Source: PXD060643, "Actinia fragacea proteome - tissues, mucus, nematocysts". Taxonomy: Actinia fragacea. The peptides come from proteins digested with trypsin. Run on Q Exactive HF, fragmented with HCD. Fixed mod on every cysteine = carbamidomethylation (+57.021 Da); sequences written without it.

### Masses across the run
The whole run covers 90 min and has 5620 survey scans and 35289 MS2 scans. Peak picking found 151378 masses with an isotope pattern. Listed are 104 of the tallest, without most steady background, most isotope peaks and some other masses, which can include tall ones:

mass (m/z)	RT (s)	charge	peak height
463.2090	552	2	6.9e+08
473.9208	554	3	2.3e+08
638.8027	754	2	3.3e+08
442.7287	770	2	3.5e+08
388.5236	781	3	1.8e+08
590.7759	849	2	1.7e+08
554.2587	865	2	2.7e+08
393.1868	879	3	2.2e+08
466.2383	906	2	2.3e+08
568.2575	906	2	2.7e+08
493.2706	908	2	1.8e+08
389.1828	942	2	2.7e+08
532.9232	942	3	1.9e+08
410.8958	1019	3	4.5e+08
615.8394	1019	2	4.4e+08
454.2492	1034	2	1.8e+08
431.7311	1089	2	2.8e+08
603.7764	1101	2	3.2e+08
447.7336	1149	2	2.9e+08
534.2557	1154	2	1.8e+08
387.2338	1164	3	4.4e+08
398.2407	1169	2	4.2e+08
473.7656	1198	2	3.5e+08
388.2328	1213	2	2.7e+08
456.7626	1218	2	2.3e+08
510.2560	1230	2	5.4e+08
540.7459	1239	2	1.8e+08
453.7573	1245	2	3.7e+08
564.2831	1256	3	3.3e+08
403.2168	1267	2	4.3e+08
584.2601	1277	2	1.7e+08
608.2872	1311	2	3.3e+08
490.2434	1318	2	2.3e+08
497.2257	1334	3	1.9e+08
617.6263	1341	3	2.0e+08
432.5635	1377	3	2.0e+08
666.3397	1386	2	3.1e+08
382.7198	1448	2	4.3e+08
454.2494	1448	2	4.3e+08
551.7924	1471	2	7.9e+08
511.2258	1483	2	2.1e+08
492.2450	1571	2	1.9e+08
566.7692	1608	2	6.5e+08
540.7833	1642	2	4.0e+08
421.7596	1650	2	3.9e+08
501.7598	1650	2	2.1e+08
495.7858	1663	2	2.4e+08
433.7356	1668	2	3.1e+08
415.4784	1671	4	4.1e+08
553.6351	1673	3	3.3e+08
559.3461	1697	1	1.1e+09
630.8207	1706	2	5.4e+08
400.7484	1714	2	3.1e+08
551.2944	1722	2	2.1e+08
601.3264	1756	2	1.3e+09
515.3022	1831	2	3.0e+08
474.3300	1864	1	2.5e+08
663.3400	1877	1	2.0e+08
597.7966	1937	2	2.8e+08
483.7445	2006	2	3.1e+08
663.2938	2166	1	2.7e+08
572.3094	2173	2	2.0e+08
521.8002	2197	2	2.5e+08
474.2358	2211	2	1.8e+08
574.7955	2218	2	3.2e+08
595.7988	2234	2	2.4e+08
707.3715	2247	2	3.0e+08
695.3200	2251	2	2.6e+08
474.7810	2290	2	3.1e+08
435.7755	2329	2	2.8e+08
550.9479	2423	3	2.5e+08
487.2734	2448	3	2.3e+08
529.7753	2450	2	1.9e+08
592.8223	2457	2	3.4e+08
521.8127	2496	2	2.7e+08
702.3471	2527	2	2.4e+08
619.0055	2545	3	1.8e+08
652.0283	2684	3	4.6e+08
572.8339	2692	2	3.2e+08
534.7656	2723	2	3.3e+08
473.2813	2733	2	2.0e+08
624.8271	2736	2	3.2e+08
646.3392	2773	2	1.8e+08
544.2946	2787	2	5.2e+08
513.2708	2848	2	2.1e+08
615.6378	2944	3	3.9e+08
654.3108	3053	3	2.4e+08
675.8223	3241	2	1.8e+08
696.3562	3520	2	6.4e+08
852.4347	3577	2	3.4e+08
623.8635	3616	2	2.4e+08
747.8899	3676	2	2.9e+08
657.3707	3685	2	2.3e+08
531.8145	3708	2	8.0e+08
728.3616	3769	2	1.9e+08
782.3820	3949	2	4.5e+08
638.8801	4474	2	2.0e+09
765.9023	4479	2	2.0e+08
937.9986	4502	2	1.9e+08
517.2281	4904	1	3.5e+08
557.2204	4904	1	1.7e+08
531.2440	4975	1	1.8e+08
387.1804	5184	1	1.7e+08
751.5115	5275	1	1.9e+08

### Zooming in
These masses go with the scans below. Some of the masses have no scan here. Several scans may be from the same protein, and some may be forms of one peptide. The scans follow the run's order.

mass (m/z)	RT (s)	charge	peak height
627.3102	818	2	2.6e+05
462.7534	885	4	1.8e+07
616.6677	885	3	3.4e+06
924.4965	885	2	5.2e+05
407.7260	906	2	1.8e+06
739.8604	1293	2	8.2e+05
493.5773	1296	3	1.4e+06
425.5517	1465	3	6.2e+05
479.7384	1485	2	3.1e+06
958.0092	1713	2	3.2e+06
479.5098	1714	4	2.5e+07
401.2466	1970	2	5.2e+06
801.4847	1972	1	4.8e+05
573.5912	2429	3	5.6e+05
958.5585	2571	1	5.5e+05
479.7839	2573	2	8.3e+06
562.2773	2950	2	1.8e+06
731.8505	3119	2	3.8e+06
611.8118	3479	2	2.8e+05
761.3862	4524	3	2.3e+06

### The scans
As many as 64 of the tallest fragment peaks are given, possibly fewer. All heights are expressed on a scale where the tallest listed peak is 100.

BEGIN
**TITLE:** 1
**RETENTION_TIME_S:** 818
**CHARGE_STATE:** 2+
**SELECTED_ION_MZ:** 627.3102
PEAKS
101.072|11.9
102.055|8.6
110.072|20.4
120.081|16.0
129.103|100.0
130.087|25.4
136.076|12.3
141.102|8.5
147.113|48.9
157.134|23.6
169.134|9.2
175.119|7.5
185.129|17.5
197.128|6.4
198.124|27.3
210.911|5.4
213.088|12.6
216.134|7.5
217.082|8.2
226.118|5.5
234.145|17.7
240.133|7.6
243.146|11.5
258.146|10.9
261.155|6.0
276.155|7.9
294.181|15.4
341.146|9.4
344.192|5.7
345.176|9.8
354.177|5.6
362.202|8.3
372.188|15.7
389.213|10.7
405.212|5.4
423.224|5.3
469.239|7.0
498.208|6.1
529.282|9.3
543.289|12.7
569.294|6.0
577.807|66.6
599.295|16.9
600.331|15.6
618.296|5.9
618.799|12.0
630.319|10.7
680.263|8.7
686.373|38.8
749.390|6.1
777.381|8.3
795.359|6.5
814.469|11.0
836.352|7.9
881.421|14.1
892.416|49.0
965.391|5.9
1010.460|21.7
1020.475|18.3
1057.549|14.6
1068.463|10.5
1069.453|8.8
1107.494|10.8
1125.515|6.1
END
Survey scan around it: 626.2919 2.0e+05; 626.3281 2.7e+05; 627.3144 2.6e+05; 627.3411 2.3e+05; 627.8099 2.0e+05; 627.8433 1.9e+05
Top hit: RSEVASFDQSK
Confidence: 99%
Ions assigned: [(101.072, "immonium Q"), (102.055, "immonium E"), (120.081, "immonium F"), (129.103, "y1-H2O"), (130.087, "y1-NH3"), (147.113, "y1"), (216.134, "y2-H2O"), (234.145, "y2"), (240.133, "internal VAS-H2O"), (258.146, "internal VAS"), (344.192, "y3-H2O"), (345.176, "y3-NH3"), (362.202, "y3"), (405.212, "internal VASF"), (543.289, "b5"), (618.296, "p-H2O^2+"), (618.799, "p-NH3^2+"), (630.319, "b6"), (749.390, "a7"), (777.381, "b7"), (881.421, "y8"), (892.416, "b8"), (1010.460, "y9"), (1020.475, "b9"), (1107.494, "b10")]

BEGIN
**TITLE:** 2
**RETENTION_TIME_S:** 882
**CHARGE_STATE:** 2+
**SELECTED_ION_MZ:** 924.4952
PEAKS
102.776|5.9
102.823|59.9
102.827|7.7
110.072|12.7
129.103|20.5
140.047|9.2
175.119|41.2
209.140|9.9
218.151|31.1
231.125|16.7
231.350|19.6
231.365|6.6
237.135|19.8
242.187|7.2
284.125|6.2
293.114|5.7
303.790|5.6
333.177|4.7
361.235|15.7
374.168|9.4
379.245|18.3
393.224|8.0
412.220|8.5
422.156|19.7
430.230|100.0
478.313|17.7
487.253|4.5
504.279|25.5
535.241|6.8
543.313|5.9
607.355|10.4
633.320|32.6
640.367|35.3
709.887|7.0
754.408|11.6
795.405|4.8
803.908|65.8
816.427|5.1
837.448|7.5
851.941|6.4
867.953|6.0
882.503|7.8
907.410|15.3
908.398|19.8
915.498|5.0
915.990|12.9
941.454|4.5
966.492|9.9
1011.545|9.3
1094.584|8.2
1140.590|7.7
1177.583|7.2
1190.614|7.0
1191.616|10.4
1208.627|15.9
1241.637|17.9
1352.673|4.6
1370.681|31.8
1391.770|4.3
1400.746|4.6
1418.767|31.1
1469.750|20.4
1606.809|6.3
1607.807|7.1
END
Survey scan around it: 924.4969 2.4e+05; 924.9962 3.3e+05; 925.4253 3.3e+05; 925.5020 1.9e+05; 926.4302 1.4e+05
Top hit: LKHVETEEKNPLPDAK
Confidence: 99%
Ions assigned: [(110.072, "immonium H"), (129.103, "y1-H2O"), (209.140, "internal HV-CO"), (218.151, "y2"), (237.135, "internal HV"), (242.187, "b2"), (284.125, "internal PDA"), (333.177, "y3"), (361.235, "b3-H2O"), (379.245, "b3"), (412.220, "y4-H2O"), (430.230, "y4"), (478.313, "b4"), (543.313, "y5"), (607.355, "b5"), (640.367, "y6"), (709.887, "b12^2+"), (754.408, "y7"), (803.908, "y14^2+"), (837.448, "b7"), (867.953, "y15^2+"), (882.503, "y8"), (915.498, "p-H2O^2+"), (915.990, "p-NH3^2+"), (966.492, "b8"), (1011.545, "y9"), (1094.584, "b9"), (1140.590, "y10"), (1190.614, "b10-H2O"), (1208.627, "b10"), (1241.637, "y11"), (1352.673, "y12-H2O"), (1370.681, "y12"), (1400.746, "b12-H2O"), (1418.767, "b12"), (1469.750, "y13"), (1606.809, "y14"), (1607.807, "y14 13C")]

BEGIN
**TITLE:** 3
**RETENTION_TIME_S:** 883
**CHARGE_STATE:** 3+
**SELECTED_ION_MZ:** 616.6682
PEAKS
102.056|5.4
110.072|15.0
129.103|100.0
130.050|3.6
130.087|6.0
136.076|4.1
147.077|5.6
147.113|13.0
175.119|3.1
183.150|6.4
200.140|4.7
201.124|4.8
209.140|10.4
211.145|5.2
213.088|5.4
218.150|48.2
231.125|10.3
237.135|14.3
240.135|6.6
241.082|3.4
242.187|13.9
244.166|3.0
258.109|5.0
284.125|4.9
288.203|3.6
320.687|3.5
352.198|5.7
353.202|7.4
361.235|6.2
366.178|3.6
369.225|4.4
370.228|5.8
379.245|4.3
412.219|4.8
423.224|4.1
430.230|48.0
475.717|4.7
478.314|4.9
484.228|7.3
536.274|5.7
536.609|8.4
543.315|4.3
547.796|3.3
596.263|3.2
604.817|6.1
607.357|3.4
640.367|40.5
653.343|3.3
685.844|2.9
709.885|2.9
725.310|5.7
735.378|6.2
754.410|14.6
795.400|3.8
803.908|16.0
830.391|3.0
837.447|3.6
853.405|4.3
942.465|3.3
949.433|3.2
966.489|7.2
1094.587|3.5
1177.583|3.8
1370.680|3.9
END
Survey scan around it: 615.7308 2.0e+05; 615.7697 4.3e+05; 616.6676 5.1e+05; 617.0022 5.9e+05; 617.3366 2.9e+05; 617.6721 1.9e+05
The same neutral mass as scan 2, at another charge and at about the same time. Recurring here: that scan's b12^2+, y2, y4, y5, y6, y7, y12 and y14^2+.
Top hit: LKHVETEEKNPLPDAK
Confidence: 99%
Ions assigned: [(102.056, "immonium E"), (110.072, "immonium H"), (129.103, "y1-H2O"), (130.087, "y1-NH3"), (147.113, "y1"), (183.150, "internal PL-CO"), (200.140, "y2-H2O"), (201.124, "y2-NH3"), (209.140, "internal HV-CO"), (211.145, "internal PL"), (213.088, "internal PD"), (218.150, "y2"), (237.135, "internal HV"), (242.187, "b2"), (284.125, "internal PDA"), (320.687, "y6^2+"), (361.235, "b3-H2O"), (366.178, "internal HVE"), (379.245, "b3"), (412.219, "y4-H2O"), (423.224, "internal PLPD"), (430.230, "y4"), (478.314, "b4"), (536.274, "y14^3+"), (536.609, "y14^3+ 13C"), (543.315, "y5"), (547.796, "b9^2+"), (604.817, "b10^2+"), (607.357, "b5"), (640.367, "y6"), (653.343, "b11^2+"), (685.844, "y12^2+"), (709.885, "b12^2+"), (735.378, "y13^2+"), (754.410, "y7"), (795.400, "y14-NH3^2+"), (803.908, "y14^2+"), (837.447, "b7"), (966.489, "b8"), (1094.587, "b9"), (1370.680, "y12")]

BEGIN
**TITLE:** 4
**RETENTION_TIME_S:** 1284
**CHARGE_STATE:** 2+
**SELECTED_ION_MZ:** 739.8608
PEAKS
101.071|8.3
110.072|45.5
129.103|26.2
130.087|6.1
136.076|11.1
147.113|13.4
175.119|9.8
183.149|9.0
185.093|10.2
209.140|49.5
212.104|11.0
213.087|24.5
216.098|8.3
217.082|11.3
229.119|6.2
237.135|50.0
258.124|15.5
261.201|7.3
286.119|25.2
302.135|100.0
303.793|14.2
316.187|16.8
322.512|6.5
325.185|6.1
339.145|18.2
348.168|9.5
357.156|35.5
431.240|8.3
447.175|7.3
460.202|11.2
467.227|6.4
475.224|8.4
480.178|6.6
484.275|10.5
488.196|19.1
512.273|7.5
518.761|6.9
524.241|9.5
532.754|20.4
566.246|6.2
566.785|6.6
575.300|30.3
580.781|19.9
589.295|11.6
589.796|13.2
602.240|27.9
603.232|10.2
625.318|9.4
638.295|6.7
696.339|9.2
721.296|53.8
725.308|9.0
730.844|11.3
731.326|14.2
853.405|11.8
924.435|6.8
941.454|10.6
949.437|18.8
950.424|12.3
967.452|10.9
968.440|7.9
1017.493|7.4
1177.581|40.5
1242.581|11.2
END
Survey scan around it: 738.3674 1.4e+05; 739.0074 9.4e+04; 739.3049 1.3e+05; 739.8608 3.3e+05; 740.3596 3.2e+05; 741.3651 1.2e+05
Top hit: HVETEEKNPLPDA
Confidence: 99%
Ions assigned: [(110.072, "immonium H"), (185.093, "internal PD-CO"), (209.140, "a2"), (212.104, "internal NP"), (213.087, "internal PD"), (229.119, "internal VE"), (237.135, "b2"), (302.135, "y3"), (325.185, "internal NPL"), (348.168, "b3-H2O"), (467.227, "b4"), (475.224, "b8-H2O^2+"), (512.273, "y5"), (524.241, "b9-NH3^2+"), (532.754, "b9^2+"), (580.781, "b10-NH3^2+"), (589.295, "b10^2+"), (589.796, "b10^2+ 13C"), (725.308, "b6"), (730.844, "p-H2O^2+"), (853.405, "b7"), (949.437, "b8-H2O"), (950.424, "b8-NH3"), (967.452, "b8"), (1177.581, "b10"), (1242.581, "y11")]

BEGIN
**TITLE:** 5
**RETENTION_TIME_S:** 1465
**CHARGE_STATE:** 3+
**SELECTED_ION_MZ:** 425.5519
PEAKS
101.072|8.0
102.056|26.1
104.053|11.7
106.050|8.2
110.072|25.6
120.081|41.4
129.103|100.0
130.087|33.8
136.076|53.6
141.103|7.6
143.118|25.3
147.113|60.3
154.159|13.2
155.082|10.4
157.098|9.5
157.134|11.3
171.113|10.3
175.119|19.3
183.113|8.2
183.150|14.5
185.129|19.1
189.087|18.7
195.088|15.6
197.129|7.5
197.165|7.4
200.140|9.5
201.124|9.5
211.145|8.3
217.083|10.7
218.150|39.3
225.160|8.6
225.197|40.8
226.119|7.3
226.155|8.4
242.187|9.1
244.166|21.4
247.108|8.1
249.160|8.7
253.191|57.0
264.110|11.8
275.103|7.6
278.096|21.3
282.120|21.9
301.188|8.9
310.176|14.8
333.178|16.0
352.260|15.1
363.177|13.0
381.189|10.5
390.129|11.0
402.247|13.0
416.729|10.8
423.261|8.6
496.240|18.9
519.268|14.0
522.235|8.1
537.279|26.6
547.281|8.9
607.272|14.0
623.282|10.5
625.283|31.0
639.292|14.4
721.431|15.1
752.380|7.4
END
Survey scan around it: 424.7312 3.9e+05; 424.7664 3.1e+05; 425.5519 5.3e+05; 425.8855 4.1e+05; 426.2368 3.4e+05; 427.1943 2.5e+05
Top hit: GHSVVGIEYDAK
Confidence: 99%
Ions assigned: [(102.056, "immonium E"), (110.072, "immonium H"), (129.103, "y1-H2O"), (130.087, "y1-NH3"), (136.076, "immonium Y"), (147.113, "y1"), (195.088, "b2"), (200.140, "y2-H2O"), (201.124, "y2-NH3"), (218.150, "y2"), (264.110, "b3-H2O"), (282.120, "b3"), (333.178, "y3"), (363.177, "b4-H2O"), (381.189, "b4"), (496.240, "y4"), (519.268, "b6-H2O"), (537.279, "b6"), (607.272, "y5-H2O"), (625.283, "y5")]

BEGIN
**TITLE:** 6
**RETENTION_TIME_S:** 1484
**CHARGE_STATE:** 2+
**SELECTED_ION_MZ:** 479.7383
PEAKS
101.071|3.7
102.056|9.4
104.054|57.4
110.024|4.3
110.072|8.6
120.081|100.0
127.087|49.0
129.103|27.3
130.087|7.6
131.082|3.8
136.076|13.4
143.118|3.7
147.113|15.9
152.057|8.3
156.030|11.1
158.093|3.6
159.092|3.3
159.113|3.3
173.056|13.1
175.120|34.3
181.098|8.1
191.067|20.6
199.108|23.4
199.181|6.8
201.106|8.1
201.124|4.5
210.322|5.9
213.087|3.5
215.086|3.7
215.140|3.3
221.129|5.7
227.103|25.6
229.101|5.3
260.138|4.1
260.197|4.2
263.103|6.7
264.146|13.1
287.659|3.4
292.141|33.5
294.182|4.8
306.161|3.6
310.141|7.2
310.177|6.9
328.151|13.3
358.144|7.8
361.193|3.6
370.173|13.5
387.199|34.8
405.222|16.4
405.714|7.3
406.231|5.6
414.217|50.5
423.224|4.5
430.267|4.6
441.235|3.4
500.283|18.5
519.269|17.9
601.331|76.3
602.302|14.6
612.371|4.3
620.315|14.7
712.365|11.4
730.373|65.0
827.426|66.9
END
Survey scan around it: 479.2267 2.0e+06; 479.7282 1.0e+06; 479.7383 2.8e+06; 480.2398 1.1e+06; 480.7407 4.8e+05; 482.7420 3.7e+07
Top hit: MPETLPDR
Confidence: 99%
Ions assigned: [(102.056, "immonium E"), (104.054, "immonium M"), (158.093, "y1-NH3"), (175.120, "y1"), (199.108, "internal PE-CO"), (201.106, "a2"), (213.087, "internal PD"), (215.140, "internal TL"), (227.103, "internal PE"), (229.101, "b2"), (310.141, "internal PET-H2O"), (328.151, "internal PET"), (358.144, "b3"), (370.173, "y3-NH3"), (387.199, "y3"), (414.217, "y7^2+"), (441.235, "internal PETL"), (500.283, "y4"), (601.331, "y5"), (712.365, "y6-H2O"), (730.373, "y6"), (827.426, "y7")]

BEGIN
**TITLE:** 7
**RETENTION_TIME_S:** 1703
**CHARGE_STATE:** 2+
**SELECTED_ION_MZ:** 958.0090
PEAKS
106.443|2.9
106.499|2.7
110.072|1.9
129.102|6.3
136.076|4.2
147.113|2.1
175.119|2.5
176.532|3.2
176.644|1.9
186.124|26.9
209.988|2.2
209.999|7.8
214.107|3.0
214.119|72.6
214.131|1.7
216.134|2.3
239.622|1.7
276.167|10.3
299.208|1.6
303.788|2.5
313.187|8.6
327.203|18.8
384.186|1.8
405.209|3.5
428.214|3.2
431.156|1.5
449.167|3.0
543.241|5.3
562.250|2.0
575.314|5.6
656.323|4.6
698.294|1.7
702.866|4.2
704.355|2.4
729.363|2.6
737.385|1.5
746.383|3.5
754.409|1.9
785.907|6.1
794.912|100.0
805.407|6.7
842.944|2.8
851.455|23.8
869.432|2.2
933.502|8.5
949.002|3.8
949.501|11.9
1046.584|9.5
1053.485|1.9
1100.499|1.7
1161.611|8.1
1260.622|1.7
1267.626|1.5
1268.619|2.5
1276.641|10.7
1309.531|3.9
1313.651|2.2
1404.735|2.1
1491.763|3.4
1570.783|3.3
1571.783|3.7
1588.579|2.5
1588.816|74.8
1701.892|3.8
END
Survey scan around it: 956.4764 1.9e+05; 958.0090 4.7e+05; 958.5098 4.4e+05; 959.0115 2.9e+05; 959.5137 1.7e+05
Top hit: NVIPSKDDIKTEAVETR
Confidence: 99%
Ions assigned: [(175.119, "y1"), (186.124, "a2"), (214.119, "b2"), (216.134, "internal SK"), (276.167, "y2"), (299.208, "a3"), (313.187, "internal PSK"), (327.203, "b3"), (405.209, "y3"), (428.214, "internal PSKD"), (543.241, "internal PSKDD"), (575.314, "y5"), (656.323, "internal PSKDDI"), (702.866, "y12^2+"), (704.355, "y6"), (737.385, "b7-NH3"), (746.383, "y13^2+"), (754.409, "b7"), (785.907, "y14-H2O^2+"), (794.912, "y14^2+"), (805.407, "y7"), (842.944, "y15-NH3^2+"), (851.455, "y15^2+"), (869.432, "b8"), (933.502, "y8"), (949.002, "p-H2O^2+"), (949.501, "p-NH3^2+"), (1046.584, "y9"), (1161.611, "y10"), (1276.641, "y11"), (1404.735, "y12"), (1491.763, "y13"), (1571.783, "y14-NH3"), (1588.816, "y14"), (1701.892, "y15")]

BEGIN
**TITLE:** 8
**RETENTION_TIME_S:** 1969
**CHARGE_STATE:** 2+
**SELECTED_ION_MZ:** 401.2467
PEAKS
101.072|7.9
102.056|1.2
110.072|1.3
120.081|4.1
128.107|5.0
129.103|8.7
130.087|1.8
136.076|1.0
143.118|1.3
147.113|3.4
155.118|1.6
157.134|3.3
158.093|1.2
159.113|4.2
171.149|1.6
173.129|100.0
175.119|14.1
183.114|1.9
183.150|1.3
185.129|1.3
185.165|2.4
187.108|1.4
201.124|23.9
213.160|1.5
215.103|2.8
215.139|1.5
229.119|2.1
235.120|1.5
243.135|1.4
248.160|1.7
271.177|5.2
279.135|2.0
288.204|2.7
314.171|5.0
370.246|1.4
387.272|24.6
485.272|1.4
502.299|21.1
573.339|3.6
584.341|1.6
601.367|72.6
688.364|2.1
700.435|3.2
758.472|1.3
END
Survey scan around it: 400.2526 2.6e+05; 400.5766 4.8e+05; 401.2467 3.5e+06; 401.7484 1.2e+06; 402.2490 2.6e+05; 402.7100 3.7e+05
Top hit: TVVDVLR
Confidence: 99%
Ions assigned: [(158.093, "y1-NH3"), (173.129, "a2"), (175.119, "y1"), (183.114, "b2-H2O"), (185.165, "internal VL-CO"), (187.108, "internal VD-CO"), (201.124, "b2"), (213.160, "internal VL"), (215.103, "internal VD"), (271.177, "y2-NH3"), (288.204, "y2"), (314.171, "internal VVD"), (370.246, "y3-NH3"), (387.272, "y3"), (485.272, "y4-NH3"), (502.299, "y4"), (584.341, "y5-NH3"), (601.367, "y5"), (700.435, "y6")]

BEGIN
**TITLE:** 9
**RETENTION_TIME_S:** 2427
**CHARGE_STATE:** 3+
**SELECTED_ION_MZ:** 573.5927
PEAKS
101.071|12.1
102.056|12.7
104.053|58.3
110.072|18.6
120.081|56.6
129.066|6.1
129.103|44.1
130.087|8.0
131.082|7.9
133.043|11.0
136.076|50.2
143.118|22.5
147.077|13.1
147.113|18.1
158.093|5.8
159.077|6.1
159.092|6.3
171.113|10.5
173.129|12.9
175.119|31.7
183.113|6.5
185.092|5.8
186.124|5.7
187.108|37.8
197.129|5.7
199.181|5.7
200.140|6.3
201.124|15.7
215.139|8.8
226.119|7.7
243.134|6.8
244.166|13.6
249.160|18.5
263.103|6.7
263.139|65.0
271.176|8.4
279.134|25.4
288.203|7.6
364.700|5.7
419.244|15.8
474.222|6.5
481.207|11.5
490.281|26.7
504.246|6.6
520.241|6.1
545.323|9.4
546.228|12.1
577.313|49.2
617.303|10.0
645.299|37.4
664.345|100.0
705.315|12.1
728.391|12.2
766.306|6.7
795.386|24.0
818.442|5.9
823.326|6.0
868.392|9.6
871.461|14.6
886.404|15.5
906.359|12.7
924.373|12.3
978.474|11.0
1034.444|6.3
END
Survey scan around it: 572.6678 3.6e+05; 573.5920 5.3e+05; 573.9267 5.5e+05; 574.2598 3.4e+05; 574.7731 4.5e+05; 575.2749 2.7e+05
Top hit: FDKEMDGTMSSAMLR
Confidence: 99%
Ions assigned: [(102.056, "immonium E"), (104.053, "immonium M"), (120.081, "immonium F"), (158.093, "y1-NH3"), (175.119, "y1"), (263.103, "b2"), (271.176, "y2-NH3"), (288.203, "y2"), (419.244, "y3"), (490.281, "y4"), (520.241, "b4"), (577.313, "y5"), (664.345, "y6"), (766.306, "b6"), (795.386, "y7"), (823.326, "b7"), (906.359, "b8-H2O"), (924.373, "b8")]

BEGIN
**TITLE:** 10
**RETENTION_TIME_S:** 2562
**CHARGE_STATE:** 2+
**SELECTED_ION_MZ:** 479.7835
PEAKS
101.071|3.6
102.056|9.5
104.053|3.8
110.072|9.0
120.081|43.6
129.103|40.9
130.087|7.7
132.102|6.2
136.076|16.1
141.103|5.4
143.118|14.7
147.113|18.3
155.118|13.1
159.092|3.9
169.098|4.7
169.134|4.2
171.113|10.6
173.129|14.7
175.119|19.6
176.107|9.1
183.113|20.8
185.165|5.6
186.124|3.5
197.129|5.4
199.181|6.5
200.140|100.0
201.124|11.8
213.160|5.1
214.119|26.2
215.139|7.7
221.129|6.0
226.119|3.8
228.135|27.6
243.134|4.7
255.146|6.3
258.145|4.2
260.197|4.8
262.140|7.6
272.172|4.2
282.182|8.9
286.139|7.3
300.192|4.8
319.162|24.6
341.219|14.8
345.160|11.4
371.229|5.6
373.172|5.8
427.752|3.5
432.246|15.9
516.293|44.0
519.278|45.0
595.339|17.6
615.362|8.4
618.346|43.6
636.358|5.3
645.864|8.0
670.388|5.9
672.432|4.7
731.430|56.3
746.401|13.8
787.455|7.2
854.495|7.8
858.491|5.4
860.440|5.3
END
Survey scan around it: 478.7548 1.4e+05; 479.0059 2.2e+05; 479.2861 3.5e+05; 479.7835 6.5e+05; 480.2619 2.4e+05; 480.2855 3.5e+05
Top hit: NLLVSLGDK
Confidence: 99%
Ions assigned: [(129.103, "y1-H2O"), (130.087, "y1-NH3"), (143.118, "internal LG-CO"), (147.113, "y1"), (171.113, "internal LG"), (173.129, "internal SL-CO"), (183.113, "internal SL-H2O"), (185.165, "internal LV-CO"), (200.140, "a2"), (201.124, "internal SL"), (213.160, "internal LV"), (228.135, "b2"), (258.145, "internal SLG"), (262.140, "y2"), (282.182, "internal LVS-H2O"), (286.139, "internal LGD"), (300.192, "internal LVS"), (319.162, "y3"), (341.219, "b3"), (373.172, "internal SLGD"), (432.246, "y4"), (519.278, "y5"), (618.346, "y6"), (731.430, "y7")]

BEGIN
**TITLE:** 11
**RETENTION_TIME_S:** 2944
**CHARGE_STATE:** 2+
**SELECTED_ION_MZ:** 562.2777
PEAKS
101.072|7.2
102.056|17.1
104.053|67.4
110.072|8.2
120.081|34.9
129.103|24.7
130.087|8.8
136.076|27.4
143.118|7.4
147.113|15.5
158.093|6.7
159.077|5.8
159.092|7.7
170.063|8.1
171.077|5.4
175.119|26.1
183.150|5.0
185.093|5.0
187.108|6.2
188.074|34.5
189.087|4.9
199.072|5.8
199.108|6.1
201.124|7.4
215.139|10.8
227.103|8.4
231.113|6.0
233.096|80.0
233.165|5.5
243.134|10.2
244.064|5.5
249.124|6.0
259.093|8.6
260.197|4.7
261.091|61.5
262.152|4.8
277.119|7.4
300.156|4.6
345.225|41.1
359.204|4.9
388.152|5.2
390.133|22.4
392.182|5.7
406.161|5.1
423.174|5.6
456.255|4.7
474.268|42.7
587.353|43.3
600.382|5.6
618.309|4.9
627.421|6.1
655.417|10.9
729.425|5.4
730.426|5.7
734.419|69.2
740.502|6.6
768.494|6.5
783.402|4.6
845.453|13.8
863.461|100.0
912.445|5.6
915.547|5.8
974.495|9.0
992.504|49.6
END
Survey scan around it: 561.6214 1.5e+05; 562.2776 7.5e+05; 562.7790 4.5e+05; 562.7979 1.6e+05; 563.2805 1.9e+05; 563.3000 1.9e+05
Top hit: MEEFIEGLR
Confidence: 99%
Ions assigned: [(102.056, "immonium E"), (104.053, "immonium M"), (120.081, "immonium F"), (158.093, "y1-NH3"), (175.119, "y1"), (215.139, "internal IE-CO"), (233.096, "a2"), (243.134, "internal IE"), (249.124, "internal EF-CO"), (259.093, "internal EE"), (261.091, "b2"), (277.119, "internal EF"), (300.156, "internal IEG"), (345.225, "y3"), (359.204, "y6-NH3^2+"), (388.152, "internal EEF-H2O"), (390.133, "b3"), (406.161, "internal EEF"), (456.255, "y4-H2O"), (474.268, "y4"), (587.353, "y5"), (734.419, "y6"), (845.453, "y7-H2O"), (863.461, "y7"), (974.495, "y8-H2O"), (992.504, "y8")]

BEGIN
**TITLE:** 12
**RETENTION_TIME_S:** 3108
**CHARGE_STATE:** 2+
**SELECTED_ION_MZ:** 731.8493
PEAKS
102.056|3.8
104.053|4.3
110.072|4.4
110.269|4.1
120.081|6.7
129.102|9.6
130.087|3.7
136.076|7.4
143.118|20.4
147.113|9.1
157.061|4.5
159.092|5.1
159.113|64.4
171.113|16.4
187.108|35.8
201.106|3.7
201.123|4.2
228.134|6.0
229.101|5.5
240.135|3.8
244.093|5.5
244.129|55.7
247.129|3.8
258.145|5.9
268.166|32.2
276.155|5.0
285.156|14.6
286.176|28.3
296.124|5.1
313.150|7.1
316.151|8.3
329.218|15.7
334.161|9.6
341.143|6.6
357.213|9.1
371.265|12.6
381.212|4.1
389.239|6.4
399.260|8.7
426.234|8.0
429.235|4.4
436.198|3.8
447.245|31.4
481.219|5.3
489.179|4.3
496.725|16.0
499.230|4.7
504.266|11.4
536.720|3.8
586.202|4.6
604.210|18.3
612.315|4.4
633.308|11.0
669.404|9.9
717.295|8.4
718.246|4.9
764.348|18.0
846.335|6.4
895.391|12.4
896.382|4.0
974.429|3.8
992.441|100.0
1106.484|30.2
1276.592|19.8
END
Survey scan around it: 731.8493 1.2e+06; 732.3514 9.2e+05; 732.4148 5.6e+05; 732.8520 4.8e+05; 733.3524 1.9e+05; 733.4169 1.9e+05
Top hit: SVGLNPMMEDIEK
Confidence: 99%
Ions assigned: [(102.056, "immonium E"), (104.053, "immonium M"), (129.102, "y1-H2O"), (130.087, "y1-NH3"), (143.118, "internal GL-CO"), (147.113, "y1"), (159.113, "a2"), (171.113, "internal GL"), (187.108, "b2"), (201.106, "internal PM-CO"), (228.134, "internal LN"), (229.101, "internal PM"), (244.129, "b3"), (258.145, "y2-H2O"), (276.155, "y2"), (285.156, "internal GLN"), (329.218, "a4"), (357.213, "b4"), (389.239, "y3"), (496.725, "y8^2+"), (504.266, "y4"), (604.210, "internal PMMED"), (633.308, "y5"), (717.295, "internal PMMEDI"), (764.348, "y6"), (895.391, "y7"), (974.429, "y8-H2O"), (992.441, "y8"), (1106.484, "y9"), (1276.592, "y11")]

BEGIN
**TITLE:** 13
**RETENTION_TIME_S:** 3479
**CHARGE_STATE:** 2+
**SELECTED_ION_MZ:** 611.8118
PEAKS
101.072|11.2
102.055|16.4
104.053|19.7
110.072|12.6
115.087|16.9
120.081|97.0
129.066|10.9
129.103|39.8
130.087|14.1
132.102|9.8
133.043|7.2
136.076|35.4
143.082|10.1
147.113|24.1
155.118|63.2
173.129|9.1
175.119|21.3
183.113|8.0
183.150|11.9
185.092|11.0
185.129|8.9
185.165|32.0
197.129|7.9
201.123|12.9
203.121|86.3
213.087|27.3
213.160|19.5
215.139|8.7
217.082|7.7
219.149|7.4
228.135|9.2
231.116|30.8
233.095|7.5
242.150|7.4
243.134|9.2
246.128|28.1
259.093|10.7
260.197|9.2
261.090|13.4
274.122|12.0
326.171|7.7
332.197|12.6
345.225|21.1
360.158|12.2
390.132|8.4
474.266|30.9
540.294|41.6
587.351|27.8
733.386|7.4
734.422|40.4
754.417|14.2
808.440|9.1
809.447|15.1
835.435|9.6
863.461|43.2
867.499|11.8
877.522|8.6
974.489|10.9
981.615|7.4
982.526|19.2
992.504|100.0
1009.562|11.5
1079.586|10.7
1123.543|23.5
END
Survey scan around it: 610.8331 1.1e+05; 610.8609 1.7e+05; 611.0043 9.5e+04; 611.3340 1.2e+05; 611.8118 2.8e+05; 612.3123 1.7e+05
Compared with scan 11, this peptide measures about 99.07 Da heavier. Shared peaks include scan 11's y1, y3, y4, y5, y6, y7 and y8. Shifted by that mass: that scan's b2 to 360.158 (b3 here).
Top hit: VMEEFIEGLR
Confidence: 99%
Ions assigned: [(102.055, "immonium E"), (104.053, "immonium M"), (120.081, "immonium F"), (175.119, "y1"), (203.121, "a2"), (215.139, "internal IE-CO"), (231.116, "b2"), (233.095, "internal ME-CO"), (243.134, "internal IE"), (259.093, "internal EE"), (261.090, "internal ME"), (345.225, "y3"), (360.158, "b3"), (390.132, "internal MEE"), (474.266, "y4"), (587.351, "y5"), (734.422, "y6"), (863.461, "y7"), (974.489, "y8-H2O"), (992.504, "y8"), (1123.543, "y9")]

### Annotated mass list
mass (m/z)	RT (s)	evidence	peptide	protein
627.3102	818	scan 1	RSEVASFDQSK	Microtubule-associated protein futsch-like (A0A6P8ICI1)
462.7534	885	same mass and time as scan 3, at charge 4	LKHVETEEKNPLPDAK	Microtubule-associated protein futsch-like (A0A6P8ICI1)
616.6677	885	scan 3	LKHVETEEKNPLPDAK	Microtubule-associated protein futsch-like (A0A6P8ICI1)
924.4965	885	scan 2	LKHVETEEKNPLPDAK	Microtubule-associated protein futsch-like (A0A6P8ICI1)
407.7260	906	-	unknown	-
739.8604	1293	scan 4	HVETEEKNPLPDA	Microtubule-associated protein futsch-like (A0A6P8ICI1)
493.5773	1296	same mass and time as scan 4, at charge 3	HVETEEKNPLPDA	Microtubule-associated protein futsch-like (A0A6P8ICI1)
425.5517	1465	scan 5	GHSVVGIEYDAK	thiopurine S-methyltransferase (A0A6P8J5A9)
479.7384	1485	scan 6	MPETLPDR	Microtubule-associated protein futsch-like (A0A6P8ICI1)
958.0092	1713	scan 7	NVIPSKDDIKTEAVETR	Microtubule-associated protein futsch-like (A0A6P8ICI1)
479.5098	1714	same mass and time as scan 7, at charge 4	NVIPSKDDIKTEAVETR	Microtubule-associated protein futsch-like (A0A6P8ICI1)
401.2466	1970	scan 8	TVVDVLR	Myosin light chain 3, skeletal muscle isoform-like (A0A6P8IYH4)
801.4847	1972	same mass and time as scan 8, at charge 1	TVVDVLR	Myosin light chain 3, skeletal muscle isoform-like (A0A6P8IYH4)
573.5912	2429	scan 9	FDKEMDGTMSSAMLR	Myosin light chain 3, skeletal muscle isoform-like (A0A6P8IYH4)
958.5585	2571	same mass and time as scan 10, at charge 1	NLLVSLGDK	Myosin light chain 3, skeletal muscle isoform-like (A0A6P8IYH4)
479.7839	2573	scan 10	NLLVSLGDK	Myosin light chain 3, skeletal muscle isoform-like (A0A6P8IYH4)
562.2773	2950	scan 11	MEEFIEGLR	Myosin light chain 3, skeletal muscle isoform-like (A0A6P8IYH4)
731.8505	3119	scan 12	SVGLNPMMEDIEK	Myosin light chain 3, skeletal muscle isoform-like (A0A6P8IYH4)
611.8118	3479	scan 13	VMEEFIEGLR	Myosin light chain 3, skeletal muscle isoform-like (A0A6P8IYH4)
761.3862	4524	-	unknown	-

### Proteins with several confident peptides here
- Scans 1, 2, 3, 4, 6 and 7: 5 peptides of Microtubule-associated protein futsch-like (LOC116298974, A0A6P8ICI1, Actinia tenebrosa). These scans cover residues 270-287, 297-313 and 324-339 of its 348 residues.
- Scans 8, 9, 10, 11, 12 and 13: 6 peptides of Myosin light chain 3, skeletal muscle isoform-like (LOC116306322, A0A6P8IYH4, Actinia tenebrosa). These scans cover residues 31-50, 79-88 and 90-113 of its 144 residues.